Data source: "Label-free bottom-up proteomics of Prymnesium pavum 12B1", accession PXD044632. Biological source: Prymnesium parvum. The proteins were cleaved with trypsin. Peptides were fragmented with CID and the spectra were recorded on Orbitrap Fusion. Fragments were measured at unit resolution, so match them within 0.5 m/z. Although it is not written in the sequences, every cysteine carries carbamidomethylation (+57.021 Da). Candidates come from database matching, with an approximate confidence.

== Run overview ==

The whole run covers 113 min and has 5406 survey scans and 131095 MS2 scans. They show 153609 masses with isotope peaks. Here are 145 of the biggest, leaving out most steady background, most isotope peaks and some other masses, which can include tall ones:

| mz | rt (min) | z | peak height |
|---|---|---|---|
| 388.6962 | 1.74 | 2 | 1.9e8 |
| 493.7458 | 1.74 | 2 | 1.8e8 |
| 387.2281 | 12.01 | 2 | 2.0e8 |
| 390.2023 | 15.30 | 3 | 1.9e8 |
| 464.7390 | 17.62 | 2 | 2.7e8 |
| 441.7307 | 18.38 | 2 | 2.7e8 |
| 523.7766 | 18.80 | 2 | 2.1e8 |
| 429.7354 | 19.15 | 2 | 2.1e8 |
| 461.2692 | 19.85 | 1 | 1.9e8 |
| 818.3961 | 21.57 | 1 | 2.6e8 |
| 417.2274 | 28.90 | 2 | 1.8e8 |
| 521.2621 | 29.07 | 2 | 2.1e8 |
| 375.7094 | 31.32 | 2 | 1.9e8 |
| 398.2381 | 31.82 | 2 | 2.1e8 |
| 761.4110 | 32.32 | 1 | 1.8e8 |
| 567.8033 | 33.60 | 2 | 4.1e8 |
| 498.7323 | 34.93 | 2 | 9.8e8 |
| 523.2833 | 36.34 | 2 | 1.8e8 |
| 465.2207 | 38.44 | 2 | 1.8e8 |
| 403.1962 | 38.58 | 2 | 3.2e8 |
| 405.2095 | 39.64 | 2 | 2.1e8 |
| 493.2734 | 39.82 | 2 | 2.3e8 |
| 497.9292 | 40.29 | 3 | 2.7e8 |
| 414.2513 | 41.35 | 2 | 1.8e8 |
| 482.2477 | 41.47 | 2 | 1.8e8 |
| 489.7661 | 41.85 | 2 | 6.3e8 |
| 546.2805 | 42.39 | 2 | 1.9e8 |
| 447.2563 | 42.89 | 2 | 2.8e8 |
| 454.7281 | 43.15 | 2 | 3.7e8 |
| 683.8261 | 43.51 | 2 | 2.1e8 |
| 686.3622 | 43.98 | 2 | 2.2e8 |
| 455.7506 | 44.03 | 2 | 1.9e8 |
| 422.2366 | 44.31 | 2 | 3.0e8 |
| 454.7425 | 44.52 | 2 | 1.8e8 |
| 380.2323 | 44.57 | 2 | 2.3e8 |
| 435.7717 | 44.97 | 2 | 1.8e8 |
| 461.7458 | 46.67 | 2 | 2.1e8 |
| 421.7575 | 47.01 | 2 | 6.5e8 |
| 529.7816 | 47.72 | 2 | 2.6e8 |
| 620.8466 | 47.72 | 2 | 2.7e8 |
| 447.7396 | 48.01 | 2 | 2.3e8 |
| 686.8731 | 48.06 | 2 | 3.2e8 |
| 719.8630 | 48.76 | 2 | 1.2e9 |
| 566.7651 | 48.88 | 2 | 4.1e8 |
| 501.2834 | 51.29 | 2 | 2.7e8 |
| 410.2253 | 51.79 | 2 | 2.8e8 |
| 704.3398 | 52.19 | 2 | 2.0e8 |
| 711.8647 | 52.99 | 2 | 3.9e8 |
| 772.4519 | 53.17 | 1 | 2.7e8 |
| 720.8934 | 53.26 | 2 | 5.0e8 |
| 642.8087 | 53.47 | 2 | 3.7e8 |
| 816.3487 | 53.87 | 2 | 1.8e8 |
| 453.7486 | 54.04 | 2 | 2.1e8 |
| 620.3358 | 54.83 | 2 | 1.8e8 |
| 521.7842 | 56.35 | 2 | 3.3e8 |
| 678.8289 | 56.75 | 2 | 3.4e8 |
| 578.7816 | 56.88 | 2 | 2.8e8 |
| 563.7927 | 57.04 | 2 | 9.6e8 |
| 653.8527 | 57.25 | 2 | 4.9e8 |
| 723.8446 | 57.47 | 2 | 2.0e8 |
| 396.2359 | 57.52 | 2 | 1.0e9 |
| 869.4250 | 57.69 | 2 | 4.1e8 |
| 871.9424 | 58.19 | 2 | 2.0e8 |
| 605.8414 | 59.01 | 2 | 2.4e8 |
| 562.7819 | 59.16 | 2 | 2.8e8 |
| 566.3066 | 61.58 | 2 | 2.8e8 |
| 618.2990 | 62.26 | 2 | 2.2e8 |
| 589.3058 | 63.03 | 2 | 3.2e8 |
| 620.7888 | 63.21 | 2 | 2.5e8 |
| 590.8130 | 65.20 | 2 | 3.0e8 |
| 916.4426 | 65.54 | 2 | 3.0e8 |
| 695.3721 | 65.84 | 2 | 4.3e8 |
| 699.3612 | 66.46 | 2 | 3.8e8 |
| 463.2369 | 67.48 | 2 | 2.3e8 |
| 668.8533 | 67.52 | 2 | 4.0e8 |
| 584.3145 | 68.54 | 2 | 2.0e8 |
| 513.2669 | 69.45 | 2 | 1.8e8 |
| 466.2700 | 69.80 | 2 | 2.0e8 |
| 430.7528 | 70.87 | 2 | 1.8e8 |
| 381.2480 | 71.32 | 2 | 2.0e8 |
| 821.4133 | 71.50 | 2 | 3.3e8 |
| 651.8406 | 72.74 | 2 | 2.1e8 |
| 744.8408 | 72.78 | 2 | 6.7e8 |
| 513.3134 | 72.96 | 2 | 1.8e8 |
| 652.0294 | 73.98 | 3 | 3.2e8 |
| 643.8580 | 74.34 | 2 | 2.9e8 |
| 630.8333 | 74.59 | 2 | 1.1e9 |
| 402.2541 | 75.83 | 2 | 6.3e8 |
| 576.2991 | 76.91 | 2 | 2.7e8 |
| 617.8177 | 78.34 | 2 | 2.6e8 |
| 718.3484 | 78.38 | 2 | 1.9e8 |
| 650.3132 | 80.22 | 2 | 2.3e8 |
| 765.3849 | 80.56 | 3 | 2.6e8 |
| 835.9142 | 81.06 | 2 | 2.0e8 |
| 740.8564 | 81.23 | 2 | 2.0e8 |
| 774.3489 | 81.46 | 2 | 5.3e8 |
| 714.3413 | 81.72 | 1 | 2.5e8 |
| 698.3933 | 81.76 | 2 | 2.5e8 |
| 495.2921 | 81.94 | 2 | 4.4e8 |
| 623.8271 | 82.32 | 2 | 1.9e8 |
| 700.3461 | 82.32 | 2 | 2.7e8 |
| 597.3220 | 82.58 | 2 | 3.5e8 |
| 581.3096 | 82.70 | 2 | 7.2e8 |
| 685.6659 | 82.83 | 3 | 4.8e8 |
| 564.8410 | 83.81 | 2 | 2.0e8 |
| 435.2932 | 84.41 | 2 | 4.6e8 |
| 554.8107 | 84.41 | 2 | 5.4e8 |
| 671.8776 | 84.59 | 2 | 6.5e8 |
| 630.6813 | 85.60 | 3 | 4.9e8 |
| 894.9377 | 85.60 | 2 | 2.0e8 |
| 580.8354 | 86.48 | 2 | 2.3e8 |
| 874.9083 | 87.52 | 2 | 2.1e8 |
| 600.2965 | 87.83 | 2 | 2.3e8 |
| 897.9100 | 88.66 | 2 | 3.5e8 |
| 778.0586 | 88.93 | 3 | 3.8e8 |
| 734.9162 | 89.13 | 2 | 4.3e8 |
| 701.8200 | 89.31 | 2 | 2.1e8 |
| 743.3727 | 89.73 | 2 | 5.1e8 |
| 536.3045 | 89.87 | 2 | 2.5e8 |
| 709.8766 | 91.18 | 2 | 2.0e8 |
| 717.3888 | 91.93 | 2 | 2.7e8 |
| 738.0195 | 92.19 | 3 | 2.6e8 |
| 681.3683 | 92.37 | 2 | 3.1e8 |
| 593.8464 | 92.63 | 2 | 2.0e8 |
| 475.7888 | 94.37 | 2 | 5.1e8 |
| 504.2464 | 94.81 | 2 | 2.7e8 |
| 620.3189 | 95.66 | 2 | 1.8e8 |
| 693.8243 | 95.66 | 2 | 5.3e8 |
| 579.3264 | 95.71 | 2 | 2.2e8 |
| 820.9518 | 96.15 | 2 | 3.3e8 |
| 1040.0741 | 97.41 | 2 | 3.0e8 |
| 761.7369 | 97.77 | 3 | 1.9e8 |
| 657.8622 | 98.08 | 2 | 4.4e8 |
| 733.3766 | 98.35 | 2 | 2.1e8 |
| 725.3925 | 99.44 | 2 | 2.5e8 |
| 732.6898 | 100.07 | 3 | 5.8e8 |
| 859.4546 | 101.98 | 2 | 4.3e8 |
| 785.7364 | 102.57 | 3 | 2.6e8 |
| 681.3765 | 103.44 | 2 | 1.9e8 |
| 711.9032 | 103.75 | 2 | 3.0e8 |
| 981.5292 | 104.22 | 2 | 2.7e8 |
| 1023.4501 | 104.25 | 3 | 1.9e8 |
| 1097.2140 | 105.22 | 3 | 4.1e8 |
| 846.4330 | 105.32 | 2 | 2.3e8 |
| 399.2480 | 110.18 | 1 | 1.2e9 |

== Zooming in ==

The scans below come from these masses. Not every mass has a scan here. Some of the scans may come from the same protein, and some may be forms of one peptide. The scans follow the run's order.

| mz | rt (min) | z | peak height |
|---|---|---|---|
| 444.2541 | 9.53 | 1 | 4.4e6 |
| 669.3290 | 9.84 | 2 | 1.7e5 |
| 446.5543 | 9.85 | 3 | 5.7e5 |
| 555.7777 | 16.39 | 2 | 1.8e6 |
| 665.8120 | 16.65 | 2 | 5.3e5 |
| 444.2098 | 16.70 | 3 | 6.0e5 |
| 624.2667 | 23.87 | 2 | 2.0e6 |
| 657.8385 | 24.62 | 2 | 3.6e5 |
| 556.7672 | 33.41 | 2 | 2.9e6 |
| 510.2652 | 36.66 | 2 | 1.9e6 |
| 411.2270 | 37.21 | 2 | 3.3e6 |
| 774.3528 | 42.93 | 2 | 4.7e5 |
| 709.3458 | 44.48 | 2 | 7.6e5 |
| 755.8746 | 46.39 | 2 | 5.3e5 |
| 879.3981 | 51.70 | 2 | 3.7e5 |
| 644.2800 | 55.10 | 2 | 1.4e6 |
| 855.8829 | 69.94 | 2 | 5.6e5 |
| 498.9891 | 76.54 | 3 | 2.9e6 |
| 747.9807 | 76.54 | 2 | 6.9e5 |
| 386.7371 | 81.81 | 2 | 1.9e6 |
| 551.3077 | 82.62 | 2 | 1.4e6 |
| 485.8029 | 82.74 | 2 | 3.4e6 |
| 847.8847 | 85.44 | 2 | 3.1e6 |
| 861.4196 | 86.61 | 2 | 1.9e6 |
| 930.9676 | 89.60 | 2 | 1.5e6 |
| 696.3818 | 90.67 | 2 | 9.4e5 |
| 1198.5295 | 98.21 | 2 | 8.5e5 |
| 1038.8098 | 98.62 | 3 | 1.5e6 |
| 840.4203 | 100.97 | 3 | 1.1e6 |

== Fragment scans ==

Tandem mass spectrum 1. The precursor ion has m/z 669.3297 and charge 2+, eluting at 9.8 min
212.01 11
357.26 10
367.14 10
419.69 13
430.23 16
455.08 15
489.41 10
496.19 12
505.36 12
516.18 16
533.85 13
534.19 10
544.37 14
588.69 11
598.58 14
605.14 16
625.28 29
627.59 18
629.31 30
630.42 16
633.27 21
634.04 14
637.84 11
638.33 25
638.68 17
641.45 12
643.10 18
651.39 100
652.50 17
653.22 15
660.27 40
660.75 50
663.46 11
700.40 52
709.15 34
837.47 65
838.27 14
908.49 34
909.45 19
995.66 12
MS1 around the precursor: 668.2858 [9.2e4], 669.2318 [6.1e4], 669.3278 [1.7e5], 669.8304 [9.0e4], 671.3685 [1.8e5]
Identified fragments: y6 (629.31) | y7 (700.40) | y8 (837.47) | y9 (908.49) | y10 (995.66) | y12++ (598.58) | b7 (638.33) | b11++ (505.36) | b5 or y4 (430.23) | y11++ or b12++ (533.85) | p-H2O++ (660.75) | y6 isotope (630.42) | y9 isotope (909.45)
Candidate peptides: {"AAEASAHAQATGPR": "high, 99%"}

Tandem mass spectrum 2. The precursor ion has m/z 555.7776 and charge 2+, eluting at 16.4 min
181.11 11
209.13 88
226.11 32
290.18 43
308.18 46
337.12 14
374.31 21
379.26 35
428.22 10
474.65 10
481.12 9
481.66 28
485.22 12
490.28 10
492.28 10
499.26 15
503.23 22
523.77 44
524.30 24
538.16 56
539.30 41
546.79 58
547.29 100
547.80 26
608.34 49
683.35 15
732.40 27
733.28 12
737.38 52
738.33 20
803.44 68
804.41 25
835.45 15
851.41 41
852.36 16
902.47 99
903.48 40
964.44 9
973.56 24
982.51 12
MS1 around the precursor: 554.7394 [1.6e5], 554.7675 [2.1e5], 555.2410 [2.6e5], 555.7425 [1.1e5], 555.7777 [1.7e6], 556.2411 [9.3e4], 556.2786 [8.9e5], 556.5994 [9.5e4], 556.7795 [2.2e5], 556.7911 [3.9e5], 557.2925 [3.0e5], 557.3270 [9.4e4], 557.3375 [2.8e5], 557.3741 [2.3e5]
Identified fragments: y3 (374.31) | y4 (503.23) | y7 (732.40) | y8 (803.44) | y9 (902.47) | y10 (973.56) | b2 (209.13) | b3 (308.18) | b4 (379.26) | b7 (608.34) | b8 (737.38) | b9 (851.41) | b10++ (490.28) | y4-H2O (485.22) | b3-H2O (290.18) | a2 (181.11) | p-H2O++ (546.79) | y7 isotope (733.28) | b8 isotope (738.33) | y8 isotope (804.41) | b9 isotope (852.36) | y9 isotope (903.48)
Candidate peptides: {"HAVAGGDENKL": "high, 99%"}

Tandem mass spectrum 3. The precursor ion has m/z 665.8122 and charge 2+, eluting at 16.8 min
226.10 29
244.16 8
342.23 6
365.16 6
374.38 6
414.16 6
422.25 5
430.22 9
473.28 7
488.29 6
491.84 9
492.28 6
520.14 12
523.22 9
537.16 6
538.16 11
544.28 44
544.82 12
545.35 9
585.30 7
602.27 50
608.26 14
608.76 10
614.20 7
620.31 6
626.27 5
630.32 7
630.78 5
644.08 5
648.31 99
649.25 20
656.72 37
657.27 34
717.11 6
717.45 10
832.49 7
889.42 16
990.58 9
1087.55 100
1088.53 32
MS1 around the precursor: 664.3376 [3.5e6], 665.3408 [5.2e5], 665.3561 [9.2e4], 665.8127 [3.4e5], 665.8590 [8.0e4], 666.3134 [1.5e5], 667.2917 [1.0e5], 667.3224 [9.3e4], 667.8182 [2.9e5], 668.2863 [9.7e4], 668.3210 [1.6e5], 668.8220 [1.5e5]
Identified fragments: y4 (374.38) | y5 (473.28) | y6 (602.27) | y7 (717.45) | y8 (832.49) | y9 (889.42) | y10 (990.58) | y11 (1087.55) | y11++ (544.28) | y12++ (608.26) | b2 (244.16) | b6 (614.20) | b7++ (365.16) | y6-NH3 (585.30) | b2-H2O (226.10) | a4 (414.16) | p-H2O++ (656.72) | y11 isotope (1088.53)
Candidate peptides: {"DKPTGDDEVGAAR": "high, 99%"}

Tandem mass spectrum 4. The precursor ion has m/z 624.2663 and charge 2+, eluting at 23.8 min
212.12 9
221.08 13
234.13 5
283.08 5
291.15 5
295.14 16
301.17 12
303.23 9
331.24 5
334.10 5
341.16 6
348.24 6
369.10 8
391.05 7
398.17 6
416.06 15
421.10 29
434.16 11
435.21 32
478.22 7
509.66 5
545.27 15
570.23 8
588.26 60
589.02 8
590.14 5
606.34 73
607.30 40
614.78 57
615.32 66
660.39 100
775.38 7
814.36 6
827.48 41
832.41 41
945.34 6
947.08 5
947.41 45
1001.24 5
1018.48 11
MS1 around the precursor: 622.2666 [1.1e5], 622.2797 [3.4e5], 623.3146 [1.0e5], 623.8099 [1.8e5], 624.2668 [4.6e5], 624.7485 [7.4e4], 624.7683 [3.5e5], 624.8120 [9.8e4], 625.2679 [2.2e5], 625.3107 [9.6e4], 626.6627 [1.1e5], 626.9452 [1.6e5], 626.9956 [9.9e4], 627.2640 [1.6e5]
Identified fragments: y2 (303.23) | y3 (434.16) | y5 (660.39) | y6 (775.38) | y7 (832.41) | y8 (947.41) | y9 (1018.48) | y9++ (509.66) | b4 (301.17) | b7 (588.26) | b10 (945.34) | b3-H2O (212.12) | b4-H2O (283.08) | b5-H2O (398.17) | b7-H2O (570.23) | y4-H2O or y10++ (545.27) | p-H2O++ (615.32)
Candidate peptides: {"ASAADGDPEMQR": "high, 99%"}

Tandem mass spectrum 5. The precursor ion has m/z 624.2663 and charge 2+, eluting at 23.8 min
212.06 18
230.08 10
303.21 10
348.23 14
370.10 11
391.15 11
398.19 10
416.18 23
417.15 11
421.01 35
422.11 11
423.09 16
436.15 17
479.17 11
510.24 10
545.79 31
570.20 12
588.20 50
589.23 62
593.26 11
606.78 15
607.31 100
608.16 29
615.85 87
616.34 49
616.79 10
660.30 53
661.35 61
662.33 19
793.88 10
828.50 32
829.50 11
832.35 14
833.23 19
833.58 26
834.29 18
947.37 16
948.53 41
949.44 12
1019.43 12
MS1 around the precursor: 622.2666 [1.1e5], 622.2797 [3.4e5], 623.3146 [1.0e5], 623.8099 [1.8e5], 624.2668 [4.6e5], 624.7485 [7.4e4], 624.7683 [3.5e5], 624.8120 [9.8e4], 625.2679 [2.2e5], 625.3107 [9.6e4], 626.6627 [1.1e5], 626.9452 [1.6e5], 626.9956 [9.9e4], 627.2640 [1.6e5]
Same precursor as scan 4 and at about the same time. The peaks in common include scan 4's b7, y2, y5, y7 and y8.
Identified fragments: y2 (303.21) | y5 (660.30) | y7 (832.35) | y8 (947.37) | y11++ (589.23) | b3 (230.08) | b5 (416.18) | b7 (588.20) | b3-H2O (212.06) | b5-H2O (398.19) | b7-H2O (570.20)
Candidate peptides: {"ASAADGDPEMQR": "high, 99%"}

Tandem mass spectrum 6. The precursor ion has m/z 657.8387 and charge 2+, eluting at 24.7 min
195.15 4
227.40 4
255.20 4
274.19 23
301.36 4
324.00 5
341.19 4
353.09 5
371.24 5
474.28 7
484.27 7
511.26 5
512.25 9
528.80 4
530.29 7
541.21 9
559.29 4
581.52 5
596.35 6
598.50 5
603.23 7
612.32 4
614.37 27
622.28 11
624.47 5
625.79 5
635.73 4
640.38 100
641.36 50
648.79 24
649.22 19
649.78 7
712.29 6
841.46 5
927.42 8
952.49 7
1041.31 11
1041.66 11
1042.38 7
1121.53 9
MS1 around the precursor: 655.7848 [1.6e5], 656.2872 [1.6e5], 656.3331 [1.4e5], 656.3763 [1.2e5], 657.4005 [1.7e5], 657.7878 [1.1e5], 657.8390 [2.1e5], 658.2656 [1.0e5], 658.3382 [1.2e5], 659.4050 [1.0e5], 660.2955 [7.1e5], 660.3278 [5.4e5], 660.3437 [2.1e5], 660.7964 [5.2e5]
Identified fragments: y2 (274.19) | y4 (474.28) | y5 (603.23) | y10++ (622.28) | b6 (712.29) | b7 (841.46) | b9 (1041.31) | b9-H2O++ (512.25) | p-H2O++ (648.79)
Candidate peptides: {"AQQLRDEAEVR": "low, 55%"}

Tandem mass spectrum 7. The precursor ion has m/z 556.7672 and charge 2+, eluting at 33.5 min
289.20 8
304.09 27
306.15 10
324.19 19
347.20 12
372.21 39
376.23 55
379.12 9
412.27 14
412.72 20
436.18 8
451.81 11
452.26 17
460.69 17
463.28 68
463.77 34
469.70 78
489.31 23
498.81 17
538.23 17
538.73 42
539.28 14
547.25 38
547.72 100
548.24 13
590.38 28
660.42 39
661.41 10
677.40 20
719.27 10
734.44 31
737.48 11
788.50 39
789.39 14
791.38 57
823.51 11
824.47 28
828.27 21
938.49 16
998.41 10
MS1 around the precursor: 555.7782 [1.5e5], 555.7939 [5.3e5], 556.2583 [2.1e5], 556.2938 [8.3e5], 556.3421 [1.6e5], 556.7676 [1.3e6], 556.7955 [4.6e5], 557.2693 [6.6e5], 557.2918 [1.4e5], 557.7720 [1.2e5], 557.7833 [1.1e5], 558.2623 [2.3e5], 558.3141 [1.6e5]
Identified fragments: y2 (289.20) | y3 (376.23) | y4 (489.31) | y5 (590.38) | y6 (677.40) | y7 (734.44) | y8 (791.38) | y9++ (469.70) | b4 (379.12) | b5 (436.18) | b8 (737.48) | b9 (824.47) | b3-H2O (304.09) | b8-H2O (719.27) | y9 or b10 (938.49) | p-H2O++ (547.72)
Candidate peptides: {"SSFGGSTISNR": "high, 99%"}

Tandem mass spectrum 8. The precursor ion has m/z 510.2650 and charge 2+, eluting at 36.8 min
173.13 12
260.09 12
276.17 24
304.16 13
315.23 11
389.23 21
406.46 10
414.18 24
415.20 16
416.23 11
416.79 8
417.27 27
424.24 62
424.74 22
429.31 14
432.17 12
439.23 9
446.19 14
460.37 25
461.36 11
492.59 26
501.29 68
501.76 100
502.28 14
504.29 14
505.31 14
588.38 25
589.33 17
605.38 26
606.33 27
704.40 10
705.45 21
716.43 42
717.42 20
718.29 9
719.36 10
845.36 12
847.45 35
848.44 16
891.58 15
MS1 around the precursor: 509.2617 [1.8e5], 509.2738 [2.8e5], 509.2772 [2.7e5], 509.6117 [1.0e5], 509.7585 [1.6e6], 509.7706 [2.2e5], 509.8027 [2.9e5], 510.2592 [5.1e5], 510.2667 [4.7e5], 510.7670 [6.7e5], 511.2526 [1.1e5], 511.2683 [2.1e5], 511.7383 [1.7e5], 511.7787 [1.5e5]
Identified fragments: y3 (389.23) | y4 (460.37) | y5 (588.38) | y6 (716.43) | y7 (847.45) | y7++ (424.24) | b2 (173.13) | b3 (304.16) | b4 (432.17) | b8 (845.36) | b4-H2O (414.18) | y2 or a3 (276.17) | p-H2O++ (501.76) | y4 isotope (461.36) | y6 isotope (717.42) | y7 isotope (848.44)
Candidate peptides: {"TAMQQALTR": "high, 99%"}

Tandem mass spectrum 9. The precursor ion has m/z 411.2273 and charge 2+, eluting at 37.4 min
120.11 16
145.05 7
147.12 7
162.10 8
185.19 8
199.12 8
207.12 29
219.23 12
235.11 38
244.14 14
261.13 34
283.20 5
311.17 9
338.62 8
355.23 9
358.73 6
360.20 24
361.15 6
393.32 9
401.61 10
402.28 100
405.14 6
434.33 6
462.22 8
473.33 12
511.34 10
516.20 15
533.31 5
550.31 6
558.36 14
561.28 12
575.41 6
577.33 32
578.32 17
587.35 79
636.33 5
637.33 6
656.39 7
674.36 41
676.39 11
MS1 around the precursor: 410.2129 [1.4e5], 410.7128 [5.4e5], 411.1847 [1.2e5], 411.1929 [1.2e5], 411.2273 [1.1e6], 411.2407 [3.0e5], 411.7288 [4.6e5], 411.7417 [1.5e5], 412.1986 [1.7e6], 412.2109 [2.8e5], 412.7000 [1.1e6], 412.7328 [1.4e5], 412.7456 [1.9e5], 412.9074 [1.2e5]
Identified fragments: y1 (147.12) | y3 (261.13) | y4 (360.20) | y5 (473.33) | y6 (587.35) | y7 (674.36) | b2 (235.11) | b4 (462.22) | b5 (561.28) | y3-NH3 (244.14) | y7-H2O (656.39) | a2 (207.12) | a5 (533.31) | p-H2O++ (402.28) | y4 isotope (361.15)
Candidate peptides: {"FSNLVGGK": "high, 99%"}

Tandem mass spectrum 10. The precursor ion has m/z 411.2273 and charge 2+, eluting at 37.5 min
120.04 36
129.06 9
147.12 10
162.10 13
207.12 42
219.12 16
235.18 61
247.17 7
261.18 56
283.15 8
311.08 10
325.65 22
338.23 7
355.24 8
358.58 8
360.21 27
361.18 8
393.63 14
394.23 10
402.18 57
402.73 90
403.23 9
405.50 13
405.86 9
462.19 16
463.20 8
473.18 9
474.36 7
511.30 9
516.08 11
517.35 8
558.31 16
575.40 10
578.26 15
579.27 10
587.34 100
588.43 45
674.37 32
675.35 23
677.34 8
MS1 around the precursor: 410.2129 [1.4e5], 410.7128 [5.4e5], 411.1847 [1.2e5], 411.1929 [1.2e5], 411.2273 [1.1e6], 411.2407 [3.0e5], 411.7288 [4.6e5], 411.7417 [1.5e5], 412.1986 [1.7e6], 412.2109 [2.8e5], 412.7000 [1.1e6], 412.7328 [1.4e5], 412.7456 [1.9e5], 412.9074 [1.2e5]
Same precursor as scan 9 and at about the same time. Shared peaks include scan 9's b2, b4, y1, y3, y4, y5, y6 and y7.
Identified fragments: y1 (147.12) | y3 (261.18) | y4 (360.21) | y5 (473.18) | y6 (587.34) | y7 (674.37) | b2 (235.18) | b4 (462.19) | y1-H2O (129.06) | a2 (207.12) | p-H2O++ (402.18) | y4 isotope (361.18) | y6 isotope (588.43)
Candidate peptides: {"FSNLVGGK": "high, 99%"}

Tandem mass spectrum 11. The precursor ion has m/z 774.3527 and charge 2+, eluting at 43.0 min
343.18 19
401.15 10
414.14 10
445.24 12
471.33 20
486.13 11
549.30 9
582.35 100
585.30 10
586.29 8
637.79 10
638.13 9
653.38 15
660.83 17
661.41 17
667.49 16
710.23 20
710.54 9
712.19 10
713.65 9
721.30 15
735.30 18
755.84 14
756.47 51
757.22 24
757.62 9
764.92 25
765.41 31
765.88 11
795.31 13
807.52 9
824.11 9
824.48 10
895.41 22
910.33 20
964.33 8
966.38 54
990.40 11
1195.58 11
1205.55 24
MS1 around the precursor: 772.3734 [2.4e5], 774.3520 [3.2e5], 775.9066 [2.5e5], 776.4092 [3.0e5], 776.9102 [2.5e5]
Identified fragments: y3 (343.18) | y4 (414.14) | y6 (582.35) | y7 (653.38) | y9 (795.31) | y10 (910.33) | y13++ (667.49) | b5 (638.13) | b7 (824.11) | b8 (895.41) | b9 (966.38) | b12 (1205.55) | b6-H2O (735.30) | p-H2O++ (765.41)
Candidate peptides: {"DVEM[Oxidation]M[Oxidation]DAAAPAAPVK": "high, 99%"}

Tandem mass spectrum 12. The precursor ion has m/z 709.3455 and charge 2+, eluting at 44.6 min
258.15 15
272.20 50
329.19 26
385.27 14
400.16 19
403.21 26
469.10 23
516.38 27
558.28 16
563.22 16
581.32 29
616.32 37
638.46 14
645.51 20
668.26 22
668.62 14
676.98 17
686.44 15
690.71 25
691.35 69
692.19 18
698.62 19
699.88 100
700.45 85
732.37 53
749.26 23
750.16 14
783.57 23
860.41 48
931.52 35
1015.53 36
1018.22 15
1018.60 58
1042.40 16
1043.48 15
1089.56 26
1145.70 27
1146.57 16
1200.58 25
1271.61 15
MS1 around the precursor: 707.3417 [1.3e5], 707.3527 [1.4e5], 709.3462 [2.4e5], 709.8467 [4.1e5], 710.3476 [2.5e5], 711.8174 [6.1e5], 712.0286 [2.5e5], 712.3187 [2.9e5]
Identified fragments: y4 (403.21) | y5 (516.38) | y6 (645.51) | y7 (732.37) | y8 (860.41) | y9 (931.52) | y10 (1018.60) | y11 (1089.56) | y13++ (616.32) | b3 (258.15) | b4 (329.19) | b5 (400.16) | b7 (558.28) | b8 (686.44) | b11 (1015.53) | b13 (1200.58) | b14 (1271.61) | y4-H2O (385.27) | b6-H2O (469.10) | b8-H2O (668.26) | p-H2O++ (699.88)
Candidate peptides: {"ADAAASAQSELGQAK": "high, 99%"}

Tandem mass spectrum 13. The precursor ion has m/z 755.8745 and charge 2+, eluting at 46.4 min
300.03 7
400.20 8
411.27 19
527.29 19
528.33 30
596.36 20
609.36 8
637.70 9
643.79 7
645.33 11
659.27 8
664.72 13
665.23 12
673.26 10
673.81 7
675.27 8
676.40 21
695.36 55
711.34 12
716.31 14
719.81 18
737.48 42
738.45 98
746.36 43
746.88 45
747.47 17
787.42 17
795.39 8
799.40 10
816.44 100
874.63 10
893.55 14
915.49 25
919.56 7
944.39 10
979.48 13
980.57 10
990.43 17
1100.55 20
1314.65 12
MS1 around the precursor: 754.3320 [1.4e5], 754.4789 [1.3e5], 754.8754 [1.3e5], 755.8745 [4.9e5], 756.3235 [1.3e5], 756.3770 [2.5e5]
Identified fragments: y7 (816.44) | y8 (915.49) | y10 (1100.55) | y12 (1314.65) | b4 (411.27) | b6 (596.36) | b7 (695.36) | y7-NH3 (799.40) | p-H2O++ (746.88)
Candidate peptides: {"PVVDGQVPNTEEAR": "fairly high, 90%"}

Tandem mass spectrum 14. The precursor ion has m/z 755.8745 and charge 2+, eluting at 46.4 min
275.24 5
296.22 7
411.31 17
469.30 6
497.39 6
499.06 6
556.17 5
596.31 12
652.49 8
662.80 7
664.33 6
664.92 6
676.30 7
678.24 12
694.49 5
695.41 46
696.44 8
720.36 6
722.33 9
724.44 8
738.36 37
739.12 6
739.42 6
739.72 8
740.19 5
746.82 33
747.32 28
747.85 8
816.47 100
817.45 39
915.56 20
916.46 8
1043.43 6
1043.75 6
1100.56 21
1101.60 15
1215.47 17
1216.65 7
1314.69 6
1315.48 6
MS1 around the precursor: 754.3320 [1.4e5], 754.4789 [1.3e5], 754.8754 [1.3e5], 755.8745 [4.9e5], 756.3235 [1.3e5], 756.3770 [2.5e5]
The same precursor as scan 13 and at about the same time. Recurring here: that scan's b4, b6, b7, y7, y8, y10 and y12.
Identified fragments: y7 (816.47) | y8 (915.56) | y9 (1043.43) | y10 (1100.56) | y11 (1215.47) | y12 (1314.69) | b3 (296.22) | b4 (411.31) | b6 (596.31) | b7 (695.41) | b7-NH3 (678.24) | p-H2O++ (746.82) | b7 isotope (696.44) | y7 isotope (817.45) | y8 isotope (916.46) | y10 isotope (1101.60) | y11 isotope (1216.65)
Candidate peptides: {"PVVDGQVPNTEEAR": "fairly high, 90%"}

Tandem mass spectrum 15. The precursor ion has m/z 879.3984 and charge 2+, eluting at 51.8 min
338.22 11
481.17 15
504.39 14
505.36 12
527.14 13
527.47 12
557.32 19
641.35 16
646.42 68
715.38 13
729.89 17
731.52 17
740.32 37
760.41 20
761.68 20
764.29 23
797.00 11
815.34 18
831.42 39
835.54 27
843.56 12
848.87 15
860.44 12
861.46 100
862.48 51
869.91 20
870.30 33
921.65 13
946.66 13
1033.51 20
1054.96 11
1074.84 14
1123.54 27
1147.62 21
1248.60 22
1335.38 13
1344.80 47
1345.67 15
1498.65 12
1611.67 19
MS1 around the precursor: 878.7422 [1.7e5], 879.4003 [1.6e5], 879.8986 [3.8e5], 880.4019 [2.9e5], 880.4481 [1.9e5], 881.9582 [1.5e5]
Identified fragments: y6 (760.41) | y7 (831.42) | y8 (946.66) | y9 (1033.51) | y10 (1147.62) | y11 (1248.60) | y14++ (740.32) | b13 (1335.38) | b14 (1498.65) | b15 (1611.67) | y14-H2O++ (731.52) | a3 (338.22) | p-H2O++ (870.30)
Candidate peptides: {"YDSGSTNSDASLHYLK": "high, 99%"}

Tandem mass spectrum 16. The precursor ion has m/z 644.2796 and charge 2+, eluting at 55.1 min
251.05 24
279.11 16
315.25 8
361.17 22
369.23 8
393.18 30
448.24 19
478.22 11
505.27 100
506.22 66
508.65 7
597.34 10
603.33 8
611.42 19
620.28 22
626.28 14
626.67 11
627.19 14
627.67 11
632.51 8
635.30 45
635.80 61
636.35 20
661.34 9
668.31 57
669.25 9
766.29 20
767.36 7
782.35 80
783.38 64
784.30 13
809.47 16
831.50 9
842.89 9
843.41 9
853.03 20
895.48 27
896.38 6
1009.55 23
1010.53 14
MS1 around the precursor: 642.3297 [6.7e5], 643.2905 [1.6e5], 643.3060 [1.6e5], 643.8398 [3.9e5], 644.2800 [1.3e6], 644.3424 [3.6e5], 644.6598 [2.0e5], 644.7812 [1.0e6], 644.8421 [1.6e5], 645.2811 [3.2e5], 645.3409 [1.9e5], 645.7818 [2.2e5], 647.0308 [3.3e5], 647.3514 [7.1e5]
Identified fragments: y3 (361.17) | y4 (448.24) | y5 (505.27) | y6 (668.31) | y7 (782.35) | y8 (895.48) | y9 (1009.55) | b2 (279.11) | b3 (393.18) | b5 (620.28) | b5-NH3 (603.33) | b6-NH3 (766.29) | a2 (251.05) | a4 (478.22) | p-H2O++ (635.30) | y6 isotope (669.25) | b6-NH3 isotope (767.36) | y8 isotope (896.38) | y9 isotope (1010.53)
Candidate peptides: {"DYNLNYGSGER": "high, 99%"}

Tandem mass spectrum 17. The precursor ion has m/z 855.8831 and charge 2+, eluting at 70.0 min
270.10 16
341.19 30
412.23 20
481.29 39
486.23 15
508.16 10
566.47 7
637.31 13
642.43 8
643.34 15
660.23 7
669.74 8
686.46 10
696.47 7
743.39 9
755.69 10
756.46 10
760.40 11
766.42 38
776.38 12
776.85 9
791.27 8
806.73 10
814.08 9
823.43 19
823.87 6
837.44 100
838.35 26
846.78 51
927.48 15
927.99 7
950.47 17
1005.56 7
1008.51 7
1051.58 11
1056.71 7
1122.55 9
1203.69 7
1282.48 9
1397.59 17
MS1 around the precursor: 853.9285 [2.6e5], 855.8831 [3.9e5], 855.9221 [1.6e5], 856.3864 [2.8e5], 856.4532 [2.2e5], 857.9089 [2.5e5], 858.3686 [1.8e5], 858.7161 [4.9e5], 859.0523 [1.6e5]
Identified fragments: y4 (508.16) | y5 (637.31) | y6 (766.42) | y7 (837.44) | y8 (950.47) | y9 (1051.58) | y10 (1122.55) | y11 (1282.48) | y12 (1397.59) | b6 (660.23) | b11 (1203.69) | b6-NH3 (643.34) | b7-H2O (743.39) | b9-H2O (927.48) | b10-H2O (1056.71) | p-H2O++ (846.78) | y7 isotope (838.35)
Candidate peptides: {"TVIDCATLAEEDM[Oxidation]AR": "high, 99%"}

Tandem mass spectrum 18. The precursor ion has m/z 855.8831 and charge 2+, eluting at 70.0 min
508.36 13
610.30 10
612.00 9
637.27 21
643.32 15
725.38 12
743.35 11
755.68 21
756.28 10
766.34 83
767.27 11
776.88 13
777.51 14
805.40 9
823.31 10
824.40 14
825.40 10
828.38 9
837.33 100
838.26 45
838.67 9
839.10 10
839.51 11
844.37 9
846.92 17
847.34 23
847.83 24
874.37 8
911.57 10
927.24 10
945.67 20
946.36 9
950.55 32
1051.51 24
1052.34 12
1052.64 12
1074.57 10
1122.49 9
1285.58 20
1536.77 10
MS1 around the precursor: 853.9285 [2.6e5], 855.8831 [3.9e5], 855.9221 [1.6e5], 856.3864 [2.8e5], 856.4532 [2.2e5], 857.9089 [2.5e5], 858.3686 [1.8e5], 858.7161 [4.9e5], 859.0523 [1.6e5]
The same precursor as scan 17 and at about the same time. The peaks in common include scan 17's y4, y5, y6, y7, y8, y9 and y10.
Identified fragments: y4 (508.36) | y5 (637.27) | y6 (766.34) | y7 (837.33) | y8 (950.55) | y9 (1051.51) | y10 (1122.49) | y14++ (805.40) | b8 (874.37) | b10 (1074.57) | b14 (1536.77) | b6-NH3 (643.32) | b7-H2O (743.35) | p-H2O++ (846.92) | y6 isotope (767.27) | y7 isotope (838.26) | y9 isotope (1052.34)
Candidate peptides: {"TVIDCATLAEEDM[Oxidation]AR": "high, 99%"}

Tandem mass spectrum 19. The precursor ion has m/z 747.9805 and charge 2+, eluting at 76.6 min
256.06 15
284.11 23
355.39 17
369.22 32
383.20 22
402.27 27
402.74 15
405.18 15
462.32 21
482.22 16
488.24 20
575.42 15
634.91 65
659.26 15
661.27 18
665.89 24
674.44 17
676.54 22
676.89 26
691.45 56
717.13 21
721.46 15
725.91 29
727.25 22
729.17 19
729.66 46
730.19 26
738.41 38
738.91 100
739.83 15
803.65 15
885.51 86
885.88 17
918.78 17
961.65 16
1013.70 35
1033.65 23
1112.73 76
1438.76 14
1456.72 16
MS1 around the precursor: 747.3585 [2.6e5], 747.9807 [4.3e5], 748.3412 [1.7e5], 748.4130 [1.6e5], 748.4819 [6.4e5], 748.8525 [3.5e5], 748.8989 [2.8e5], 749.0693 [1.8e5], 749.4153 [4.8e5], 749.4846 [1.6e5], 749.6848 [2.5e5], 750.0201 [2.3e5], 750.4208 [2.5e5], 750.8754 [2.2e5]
Identified fragments: y4 (462.32) | y6 (674.44) | y8 (885.51) | y9 (1013.70) | y10 (1112.73) | y12++ (634.91) | y13++ (691.45) | b3 (284.11) | b4 (383.20) | b5 (482.22) | b10 (1033.65) | a3 (256.06) | p-H2O++ (738.91)
Candidate peptides: {"IIGVVKPNLVLTTK": "high, 99%"}

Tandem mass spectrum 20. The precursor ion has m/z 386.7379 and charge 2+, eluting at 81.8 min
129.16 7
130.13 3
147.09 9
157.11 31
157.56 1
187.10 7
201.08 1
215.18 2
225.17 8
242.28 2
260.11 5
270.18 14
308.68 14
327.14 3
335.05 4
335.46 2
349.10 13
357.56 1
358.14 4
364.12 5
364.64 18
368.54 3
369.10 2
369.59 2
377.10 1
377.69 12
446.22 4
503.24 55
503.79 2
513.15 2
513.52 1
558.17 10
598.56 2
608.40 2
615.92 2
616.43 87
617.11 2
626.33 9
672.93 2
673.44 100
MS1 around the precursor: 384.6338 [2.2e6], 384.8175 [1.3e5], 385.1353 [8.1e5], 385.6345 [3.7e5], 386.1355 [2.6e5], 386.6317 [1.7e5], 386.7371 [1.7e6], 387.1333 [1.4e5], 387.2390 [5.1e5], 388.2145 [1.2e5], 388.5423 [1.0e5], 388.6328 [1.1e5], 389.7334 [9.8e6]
Identified fragments: y1 (147.09) | y2 (260.11) | y3 (446.22) | y4 (503.24) | y5 (616.43) | y5++ (308.68) | y6 (673.44) | b2 (157.11) | b3 (270.18) | b4 (327.14) | b5 (513.15) | b6 (626.33) | p-H2O++ (377.69)
Candidate peptides: {"VGLGWLK": "high, 98%"}

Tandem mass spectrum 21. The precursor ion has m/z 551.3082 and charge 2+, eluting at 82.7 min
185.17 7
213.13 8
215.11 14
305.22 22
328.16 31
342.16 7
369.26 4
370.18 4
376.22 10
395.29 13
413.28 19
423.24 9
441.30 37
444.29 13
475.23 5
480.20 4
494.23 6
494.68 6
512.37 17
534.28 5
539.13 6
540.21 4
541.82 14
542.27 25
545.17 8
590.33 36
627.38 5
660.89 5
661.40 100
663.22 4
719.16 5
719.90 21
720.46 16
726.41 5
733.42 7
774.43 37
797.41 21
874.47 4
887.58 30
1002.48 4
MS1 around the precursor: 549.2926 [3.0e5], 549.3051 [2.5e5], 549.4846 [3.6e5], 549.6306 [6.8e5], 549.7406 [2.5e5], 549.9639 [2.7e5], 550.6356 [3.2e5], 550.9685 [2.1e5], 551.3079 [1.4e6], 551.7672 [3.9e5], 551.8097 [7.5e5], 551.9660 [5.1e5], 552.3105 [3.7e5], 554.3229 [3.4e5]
Identified fragments: y3 (305.22) | y4 (376.22) | y5 (475.23) | y6 (590.33) | y7 (661.40) | y8 (774.43) | y9 (887.58) | y9++ (444.29) | y10 (1002.48) | b2 (215.11) | b3 (328.16) | b4 (441.30) | b5 (512.37) | b6 (627.38) | b7 (726.41) | b8 (797.41) | b4-H2O (423.24) | b5-H2O (494.23) | a4 (413.28) | p-H2O++ (542.27)
Candidate peptides: {"VDLLADVASAK": "high, 99%"}

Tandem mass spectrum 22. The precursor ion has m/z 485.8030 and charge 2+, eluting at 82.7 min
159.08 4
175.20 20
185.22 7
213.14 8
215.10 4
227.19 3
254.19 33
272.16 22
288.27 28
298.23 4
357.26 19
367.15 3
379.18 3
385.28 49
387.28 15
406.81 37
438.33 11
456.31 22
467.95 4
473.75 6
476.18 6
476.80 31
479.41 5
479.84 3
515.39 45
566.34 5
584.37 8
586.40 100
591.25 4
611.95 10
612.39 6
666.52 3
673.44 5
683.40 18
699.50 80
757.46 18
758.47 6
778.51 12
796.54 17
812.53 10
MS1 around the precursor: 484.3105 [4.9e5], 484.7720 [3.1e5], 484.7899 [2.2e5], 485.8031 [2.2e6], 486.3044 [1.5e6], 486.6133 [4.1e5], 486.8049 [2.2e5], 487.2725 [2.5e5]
Identified fragments: y1 (175.20) | y2 (288.27) | y3 (387.28) | y4 (515.39) | y5 (586.40) | y6 (699.50) | y7 (812.53) | y7++ (406.81) | b2 (159.08) | b3 (272.16) | b4 (385.28) | b5 (456.31) | b6 (584.37) | b7 (683.40) | b8 (796.54) | b3-H2O (254.19) | b5-H2O (438.33) | b6-H2O (566.34) | b7-NH3 (666.52) | b8-H2O (778.51) | a4 (357.26) | p-H2O++ (476.80)
Candidate peptides: {"ASIIAQVLR": "high, 99%"}

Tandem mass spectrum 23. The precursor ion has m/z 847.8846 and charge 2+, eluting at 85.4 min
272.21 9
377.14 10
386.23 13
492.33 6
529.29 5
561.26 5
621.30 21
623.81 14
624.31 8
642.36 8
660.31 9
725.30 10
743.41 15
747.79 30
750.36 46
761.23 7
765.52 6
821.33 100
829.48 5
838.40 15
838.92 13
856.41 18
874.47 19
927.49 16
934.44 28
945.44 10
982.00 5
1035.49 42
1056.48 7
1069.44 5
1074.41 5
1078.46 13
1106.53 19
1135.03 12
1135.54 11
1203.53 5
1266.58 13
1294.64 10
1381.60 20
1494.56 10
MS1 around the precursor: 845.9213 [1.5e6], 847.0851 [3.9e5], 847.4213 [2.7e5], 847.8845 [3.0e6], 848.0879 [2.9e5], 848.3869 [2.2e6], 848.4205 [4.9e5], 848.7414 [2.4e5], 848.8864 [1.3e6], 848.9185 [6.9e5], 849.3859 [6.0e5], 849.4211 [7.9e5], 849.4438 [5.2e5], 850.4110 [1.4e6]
Relative to scan 17, this peptide measures about 16.00 Da lighter. Shared peaks include scan 17's b6 and b11. Moved by the same mass: that scan's y4 to 492.33, y5 to 621.30, y6 to 750.36, y7 to 821.33, y8 to 934.44.
Identified fragments: y3 (377.14) | y4 (492.33) | y5 (621.30) | y6 (750.36) | y7 (821.33) | y8 (934.44) | y9 (1035.49) | y10 (1106.53) | y11 (1266.58) | y12 (1381.60) | y13 (1494.56) | y13++ (747.79) | b6 (660.31) | b7 (761.23) | b8 (874.47) | b9 (945.44) | b10 (1074.41) | b11 (1203.53) | b6-H2O (642.36) | b7-H2O (743.41) | b8-H2O (856.41) | b9-H2O (927.49) | b10-H2O (1056.48) | a5 (561.26) | p-H2O++ (838.92)
Candidate peptides: {"TVIDCATLAEEDMAR": "high, 99%"}

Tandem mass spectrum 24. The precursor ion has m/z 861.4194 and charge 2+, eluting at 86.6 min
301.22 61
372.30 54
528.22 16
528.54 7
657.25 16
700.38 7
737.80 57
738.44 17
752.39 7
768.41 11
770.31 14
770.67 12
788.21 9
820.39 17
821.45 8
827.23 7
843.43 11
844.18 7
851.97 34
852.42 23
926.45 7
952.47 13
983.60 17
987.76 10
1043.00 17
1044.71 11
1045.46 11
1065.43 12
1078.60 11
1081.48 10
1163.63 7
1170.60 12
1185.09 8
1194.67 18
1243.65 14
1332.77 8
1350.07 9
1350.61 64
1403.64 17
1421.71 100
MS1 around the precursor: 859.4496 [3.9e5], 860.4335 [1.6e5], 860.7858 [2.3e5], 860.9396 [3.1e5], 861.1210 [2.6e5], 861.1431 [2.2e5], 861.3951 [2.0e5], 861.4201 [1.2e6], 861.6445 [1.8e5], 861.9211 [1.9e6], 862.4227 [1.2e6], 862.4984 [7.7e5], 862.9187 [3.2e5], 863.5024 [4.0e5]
Identified fragments: y3 (301.22) | y4 (372.30) | y6 (528.22) | y7 (657.25) | y8 (770.67) | y10 (926.45) | y11 (983.60) | y13 (1243.65) | b9 (952.47) | b10 (1065.43) | b11 (1194.67) | b13 (1350.61) | b14 (1421.71) | y8-H2O (752.39) | b13-H2O (1332.77) | b14-H2O (1403.64) | y15++ or a7 (768.41) | p-H2O++ (851.97)
Candidate peptides: {"SVYEMEGGVLEGVAPGK": "high, 99%"}

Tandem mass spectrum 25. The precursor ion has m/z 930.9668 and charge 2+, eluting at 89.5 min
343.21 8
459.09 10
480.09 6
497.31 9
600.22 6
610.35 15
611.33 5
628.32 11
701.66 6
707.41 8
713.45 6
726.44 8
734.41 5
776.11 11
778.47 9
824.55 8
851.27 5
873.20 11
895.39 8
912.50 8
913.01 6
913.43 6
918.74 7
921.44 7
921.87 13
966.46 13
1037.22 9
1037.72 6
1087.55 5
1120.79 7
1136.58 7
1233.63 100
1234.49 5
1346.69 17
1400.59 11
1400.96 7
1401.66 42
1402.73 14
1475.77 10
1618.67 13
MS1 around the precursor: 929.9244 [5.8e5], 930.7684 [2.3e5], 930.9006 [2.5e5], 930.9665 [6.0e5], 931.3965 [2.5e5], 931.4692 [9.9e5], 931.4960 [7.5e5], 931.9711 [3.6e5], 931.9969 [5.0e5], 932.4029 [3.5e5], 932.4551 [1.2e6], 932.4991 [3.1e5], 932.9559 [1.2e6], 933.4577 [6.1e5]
Identified fragments: y7 (778.47) | y9 (966.46) | y12 (1233.63) | y13 (1346.69) | y14 (1475.77) | b6 (628.32) | b8 (824.55) | b9 (895.39) | b5-H2O (497.31) | b6-H2O (610.35) | a6 (600.22) | p-H2O++ (921.87) | y12 isotope (1234.49)
Candidate peptides: {"SQGLELPVASTADSVMQK": "fairly high, 90%"}

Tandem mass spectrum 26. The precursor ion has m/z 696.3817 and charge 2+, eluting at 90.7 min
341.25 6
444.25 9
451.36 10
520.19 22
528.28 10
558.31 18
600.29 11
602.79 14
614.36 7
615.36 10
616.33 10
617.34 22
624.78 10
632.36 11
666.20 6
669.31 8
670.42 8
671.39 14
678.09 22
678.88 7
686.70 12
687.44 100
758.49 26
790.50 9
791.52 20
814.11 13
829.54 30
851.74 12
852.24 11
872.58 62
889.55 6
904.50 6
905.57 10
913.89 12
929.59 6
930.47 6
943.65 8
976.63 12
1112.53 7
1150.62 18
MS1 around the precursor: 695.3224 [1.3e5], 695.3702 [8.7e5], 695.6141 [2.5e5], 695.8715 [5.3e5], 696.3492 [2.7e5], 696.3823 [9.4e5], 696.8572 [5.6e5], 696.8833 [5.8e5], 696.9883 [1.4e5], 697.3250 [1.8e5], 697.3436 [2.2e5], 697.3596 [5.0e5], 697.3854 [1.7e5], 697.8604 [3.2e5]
Identified fragments: y4 (444.25) | y5 (558.31) | y6 (671.39) | y7 (758.49) | y8 (829.54) | y9 (976.63) | y11 (1150.62) | y12++ (632.36) | b6-NH3 (617.34) | p-H2O++ (687.44)
Candidate peptides: {"QLSSFASLNGIVR": "high, 99%"}

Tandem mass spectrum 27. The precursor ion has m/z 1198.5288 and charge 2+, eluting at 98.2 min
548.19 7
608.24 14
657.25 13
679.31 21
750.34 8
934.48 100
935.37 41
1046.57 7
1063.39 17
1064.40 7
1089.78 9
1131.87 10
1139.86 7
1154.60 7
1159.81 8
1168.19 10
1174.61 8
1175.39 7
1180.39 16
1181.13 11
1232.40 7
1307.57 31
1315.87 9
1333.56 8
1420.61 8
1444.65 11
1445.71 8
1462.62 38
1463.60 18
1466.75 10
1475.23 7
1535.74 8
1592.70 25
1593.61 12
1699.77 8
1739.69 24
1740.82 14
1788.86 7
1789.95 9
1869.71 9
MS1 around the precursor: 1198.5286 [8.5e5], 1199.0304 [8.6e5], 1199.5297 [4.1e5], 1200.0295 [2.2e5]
Identified fragments: y6 (608.24) | y7 (679.31) | y8 (750.34) | y10 (934.48) | y11 (1063.39) | y13 (1307.57) | y14 (1420.61) | y15 (1535.74) | y16 (1592.70) | y17 (1739.69) | b6 (657.25) | b12 (1333.56) | b13 (1462.62) | b17 (1788.86) | y11-NH3 (1046.57) | y12-H2O (1174.61) | b13-H2O (1444.65) | b16-H2O (1699.77) | y10 isotope (935.37) | y11 isotope (1064.40) | b13-H2O isotope (1445.71) | b13 isotope (1463.60) | y16 isotope (1593.61) | y17 isotope (1740.82) | b17 isotope (1789.95)
Candidate peptides: {"LDLDAEFGDLDEEPSAASGSTEK": "fairly high, 90%"}

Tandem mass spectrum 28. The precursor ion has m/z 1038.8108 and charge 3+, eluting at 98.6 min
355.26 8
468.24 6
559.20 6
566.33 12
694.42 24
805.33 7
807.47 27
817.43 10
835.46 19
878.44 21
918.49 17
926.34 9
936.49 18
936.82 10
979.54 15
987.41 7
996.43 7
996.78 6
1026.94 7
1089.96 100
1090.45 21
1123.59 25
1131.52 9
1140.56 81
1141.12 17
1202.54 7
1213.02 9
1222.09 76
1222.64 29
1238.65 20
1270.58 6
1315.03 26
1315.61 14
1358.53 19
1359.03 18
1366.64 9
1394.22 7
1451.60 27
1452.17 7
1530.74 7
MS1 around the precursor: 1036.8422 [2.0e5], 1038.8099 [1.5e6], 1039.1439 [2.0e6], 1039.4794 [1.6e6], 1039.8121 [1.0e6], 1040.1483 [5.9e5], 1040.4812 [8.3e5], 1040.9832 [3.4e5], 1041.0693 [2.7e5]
Identified fragments: y4 (566.33) | y5 (694.42) | y6 (807.47) | y7 (878.44) | y8 (979.54) | y10 (1123.59) | y11 (1238.65) | y13 (1366.64) | y17++ (926.34) | y20++ (1089.96) | y21++ (1140.56) | y22++ (1222.09) | y23++ (1315.03) | y24++ (1358.53) | y25++ (1394.22) | y26++ (1451.60) | b7 (835.46) | b8 (936.49) | b18++ (996.43) | y22-H2O++ (1213.02) | b5-H2O (468.24) | b7-H2O (817.43) | b8-H2O (918.49) | b18-H2O++ (987.41) | y21-H2O++ or b10-NH3 (1131.52)
Candidate peptides: {"VIDASWYTPDDNDKQGADGSTALQDYIR": "high, 99%"}

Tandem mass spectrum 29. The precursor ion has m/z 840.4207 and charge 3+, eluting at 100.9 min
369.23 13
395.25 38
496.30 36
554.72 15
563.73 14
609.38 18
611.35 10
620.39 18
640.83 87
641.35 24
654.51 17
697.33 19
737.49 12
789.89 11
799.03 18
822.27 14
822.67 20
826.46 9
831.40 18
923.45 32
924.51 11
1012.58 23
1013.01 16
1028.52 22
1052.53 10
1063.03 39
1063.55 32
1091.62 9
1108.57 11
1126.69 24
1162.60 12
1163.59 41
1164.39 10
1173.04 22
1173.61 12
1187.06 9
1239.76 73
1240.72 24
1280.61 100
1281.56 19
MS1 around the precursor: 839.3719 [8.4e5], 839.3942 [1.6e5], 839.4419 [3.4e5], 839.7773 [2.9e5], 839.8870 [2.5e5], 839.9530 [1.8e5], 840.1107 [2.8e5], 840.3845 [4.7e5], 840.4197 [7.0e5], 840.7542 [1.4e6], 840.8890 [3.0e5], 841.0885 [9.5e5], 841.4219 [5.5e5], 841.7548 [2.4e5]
Identified fragments: y3 (395.25) | y4 (496.30) | y5 (609.38) | y6 (737.49) | y6++ (369.23) | y8 (923.45) | y9 (1052.53) | y11 (1280.61) | y11++ (640.83) | y12++ (697.33) | y18++ (1028.52) | b11 (1126.69) | b11++ (563.73) | b12 (1239.76) | b12++ (620.39) | b15++ (799.03) | b19++ (1012.58) | b20++ (1063.03) | b21++ (1091.62) | b22++ (1173.04) | b12-H2O++ (611.35) | y8 isotope (924.51) | b12 isotope (1240.72) | y11 isotope (1281.56)
Candidate peptides: {"ASAPHIFTSTILPMEGEQITGYR": "high, 99%"}

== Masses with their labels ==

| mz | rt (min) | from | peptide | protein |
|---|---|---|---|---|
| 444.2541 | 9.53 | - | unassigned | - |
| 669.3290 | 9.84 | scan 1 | AAEASAHAQATGPR | WW domain-containing protein (A0AB34JX89) |
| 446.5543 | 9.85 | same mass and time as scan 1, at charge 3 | AAEASAHAQATGPR | WW domain-containing protein (A0AB34JX89) |
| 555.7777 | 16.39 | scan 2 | HAVAGGDENKL | Hypoxanthine phosphoribosyltransferase (A0AB34IWJ2) |
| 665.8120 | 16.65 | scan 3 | DKPTGDDEVGAAR | SRP54-type proteins GTP-binding domain-containing protein (A0AB34JXK5) |
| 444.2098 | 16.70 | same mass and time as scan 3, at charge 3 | DKPTGDDEVGAAR | SRP54-type proteins GTP-binding domain-containing protein (A0AB34JXK5) |
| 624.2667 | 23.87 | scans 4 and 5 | ASAADGDPEMQR | Uncharacterized protein (A0AB34KAA6) |
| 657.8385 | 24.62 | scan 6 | AQQLRDEAEVR (uncertain) | WW domain-containing protein (A0AB34JX89), if the peptide is right |
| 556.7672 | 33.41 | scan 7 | SSFGGSTISNR | Uncharacterized protein (A0AB34KAA6) |
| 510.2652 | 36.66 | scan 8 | TAMQQALTR | SRP54-type proteins GTP-binding domain-containing protein (A0AB34JXK5) |
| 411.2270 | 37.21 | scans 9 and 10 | FSNLVGGK | SRP54-type proteins GTP-binding domain-containing protein (A0AB34JXK5) |
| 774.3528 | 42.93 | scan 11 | DVEM[Oxidation]M[Oxidation]DAAAPAAPVK | AAA+ ATPase domain-containing protein (A0AB34JB45) |
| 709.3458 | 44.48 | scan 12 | ADAAASAQSELGQAK | WW domain-containing protein (A0AB34JX89) |
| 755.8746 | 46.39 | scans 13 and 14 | PVVDGQVPNTEEAR | WW domain-containing protein (A0AB34JX89) |
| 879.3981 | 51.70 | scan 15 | YDSGSTNSDASLHYLK | Uncharacterized protein (A0AB34KAA6) |
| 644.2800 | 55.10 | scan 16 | DYNLNYGSGER | Hypoxanthine phosphoribosyltransferase (A0AB34IWJ2) |
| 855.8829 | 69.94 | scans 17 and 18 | TVIDCATLAEEDM[Oxidation]AR | 3-hydroxyisobutyrate dehydrogenase (A0AB34J7C1) |
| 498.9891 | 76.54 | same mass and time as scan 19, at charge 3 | IIGVVKPNLVLTTK | Uncharacterized protein (A0AB34KAA6) |
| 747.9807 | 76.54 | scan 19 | IIGVVKPNLVLTTK | Uncharacterized protein (A0AB34KAA6) |
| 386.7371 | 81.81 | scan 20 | VGLGWLK | Uncharacterized protein (A0AB34KAA6) |
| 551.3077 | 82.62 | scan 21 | VDLLADVASAK | SRP54-type proteins GTP-binding domain-containing protein (A0AB34JXK5) |
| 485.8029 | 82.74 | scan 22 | ASIIAQVLR | Uncharacterized protein (A0AB34KAA6) |
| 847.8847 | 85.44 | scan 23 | TVIDCATLAEEDMAR | 3-hydroxyisobutyrate dehydrogenase (A0AB34J7C1) |
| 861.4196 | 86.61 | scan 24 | SVYEMEGGVLEGVAPGK | 3-hydroxyisobutyrate dehydrogenase (A0AB34J7C1) |
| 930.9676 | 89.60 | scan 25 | SQGLELPVASTADSVMQK | 3-hydroxyisobutyrate dehydrogenase (A0AB34J7C1) |
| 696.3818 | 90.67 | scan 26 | QLSSFASLNGIVR | SRP54-type proteins GTP-binding domain-containing protein (A0AB34JXK5) |
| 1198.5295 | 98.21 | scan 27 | LDLDAEFGDLDEEPSAASGSTEK | SRP54-type proteins GTP-binding domain-containing protein (A0AB34JXK5) |
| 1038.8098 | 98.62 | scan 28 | VIDASWYTPDDNDKQGADGSTALQDYIR | Uncharacterized protein (A0AB34KAA6) |
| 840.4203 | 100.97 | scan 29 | ASAPHIFTSTILPMEGEQITGYR | Uncharacterized protein (A0AB34KAA6) |

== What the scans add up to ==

- Scans 1, 12, 13 and 14: 3 peptides of WW domain-containing protein (AB1Y20_015454, A0AB34JX89). These scans cover residues 385-399, 807-820 and 970-983 of its 1137 residues. Scan 6 may belong here too.
- Scans 2 and 16: 2 peptides of Hypoxanthine phosphoribosyltransferase (AB1Y20_008214, A0AB34IWJ2). These scans cover residues 80-90 and 246-256 of its 256 residues.
- Scans 3, 8, 9, 10, 21, 26 and 27: 6 peptides of SRP54-type proteins GTP-binding domain-containing protein (AB1Y20_015725, A0AB34JXK5). These scans cover residues 210-222, 264-286, 298-305, 348-369 and 377-387 of its 598 residues.
- Scans 4, 5, 7, 15, 19, 20, 22, 28 and 29: 8 peptides of Uncharacterized protein (AB1Y20_001099, A0AB34KAA6). These scans cover residues 38-65, 263-273, 762-777, 848-856, 904-917, 1557-1579, 1709-1720 and 1873-1879 of its 2120 residues.
- Scans 17, 18, 23, 24 and 25: 3 peptides of 3-hydroxyisobutyrate dehydrogenase (AB1Y20_001910, A0AB34J7C1). These scans cover residues 77-108 and 254-271 of its 293 residues.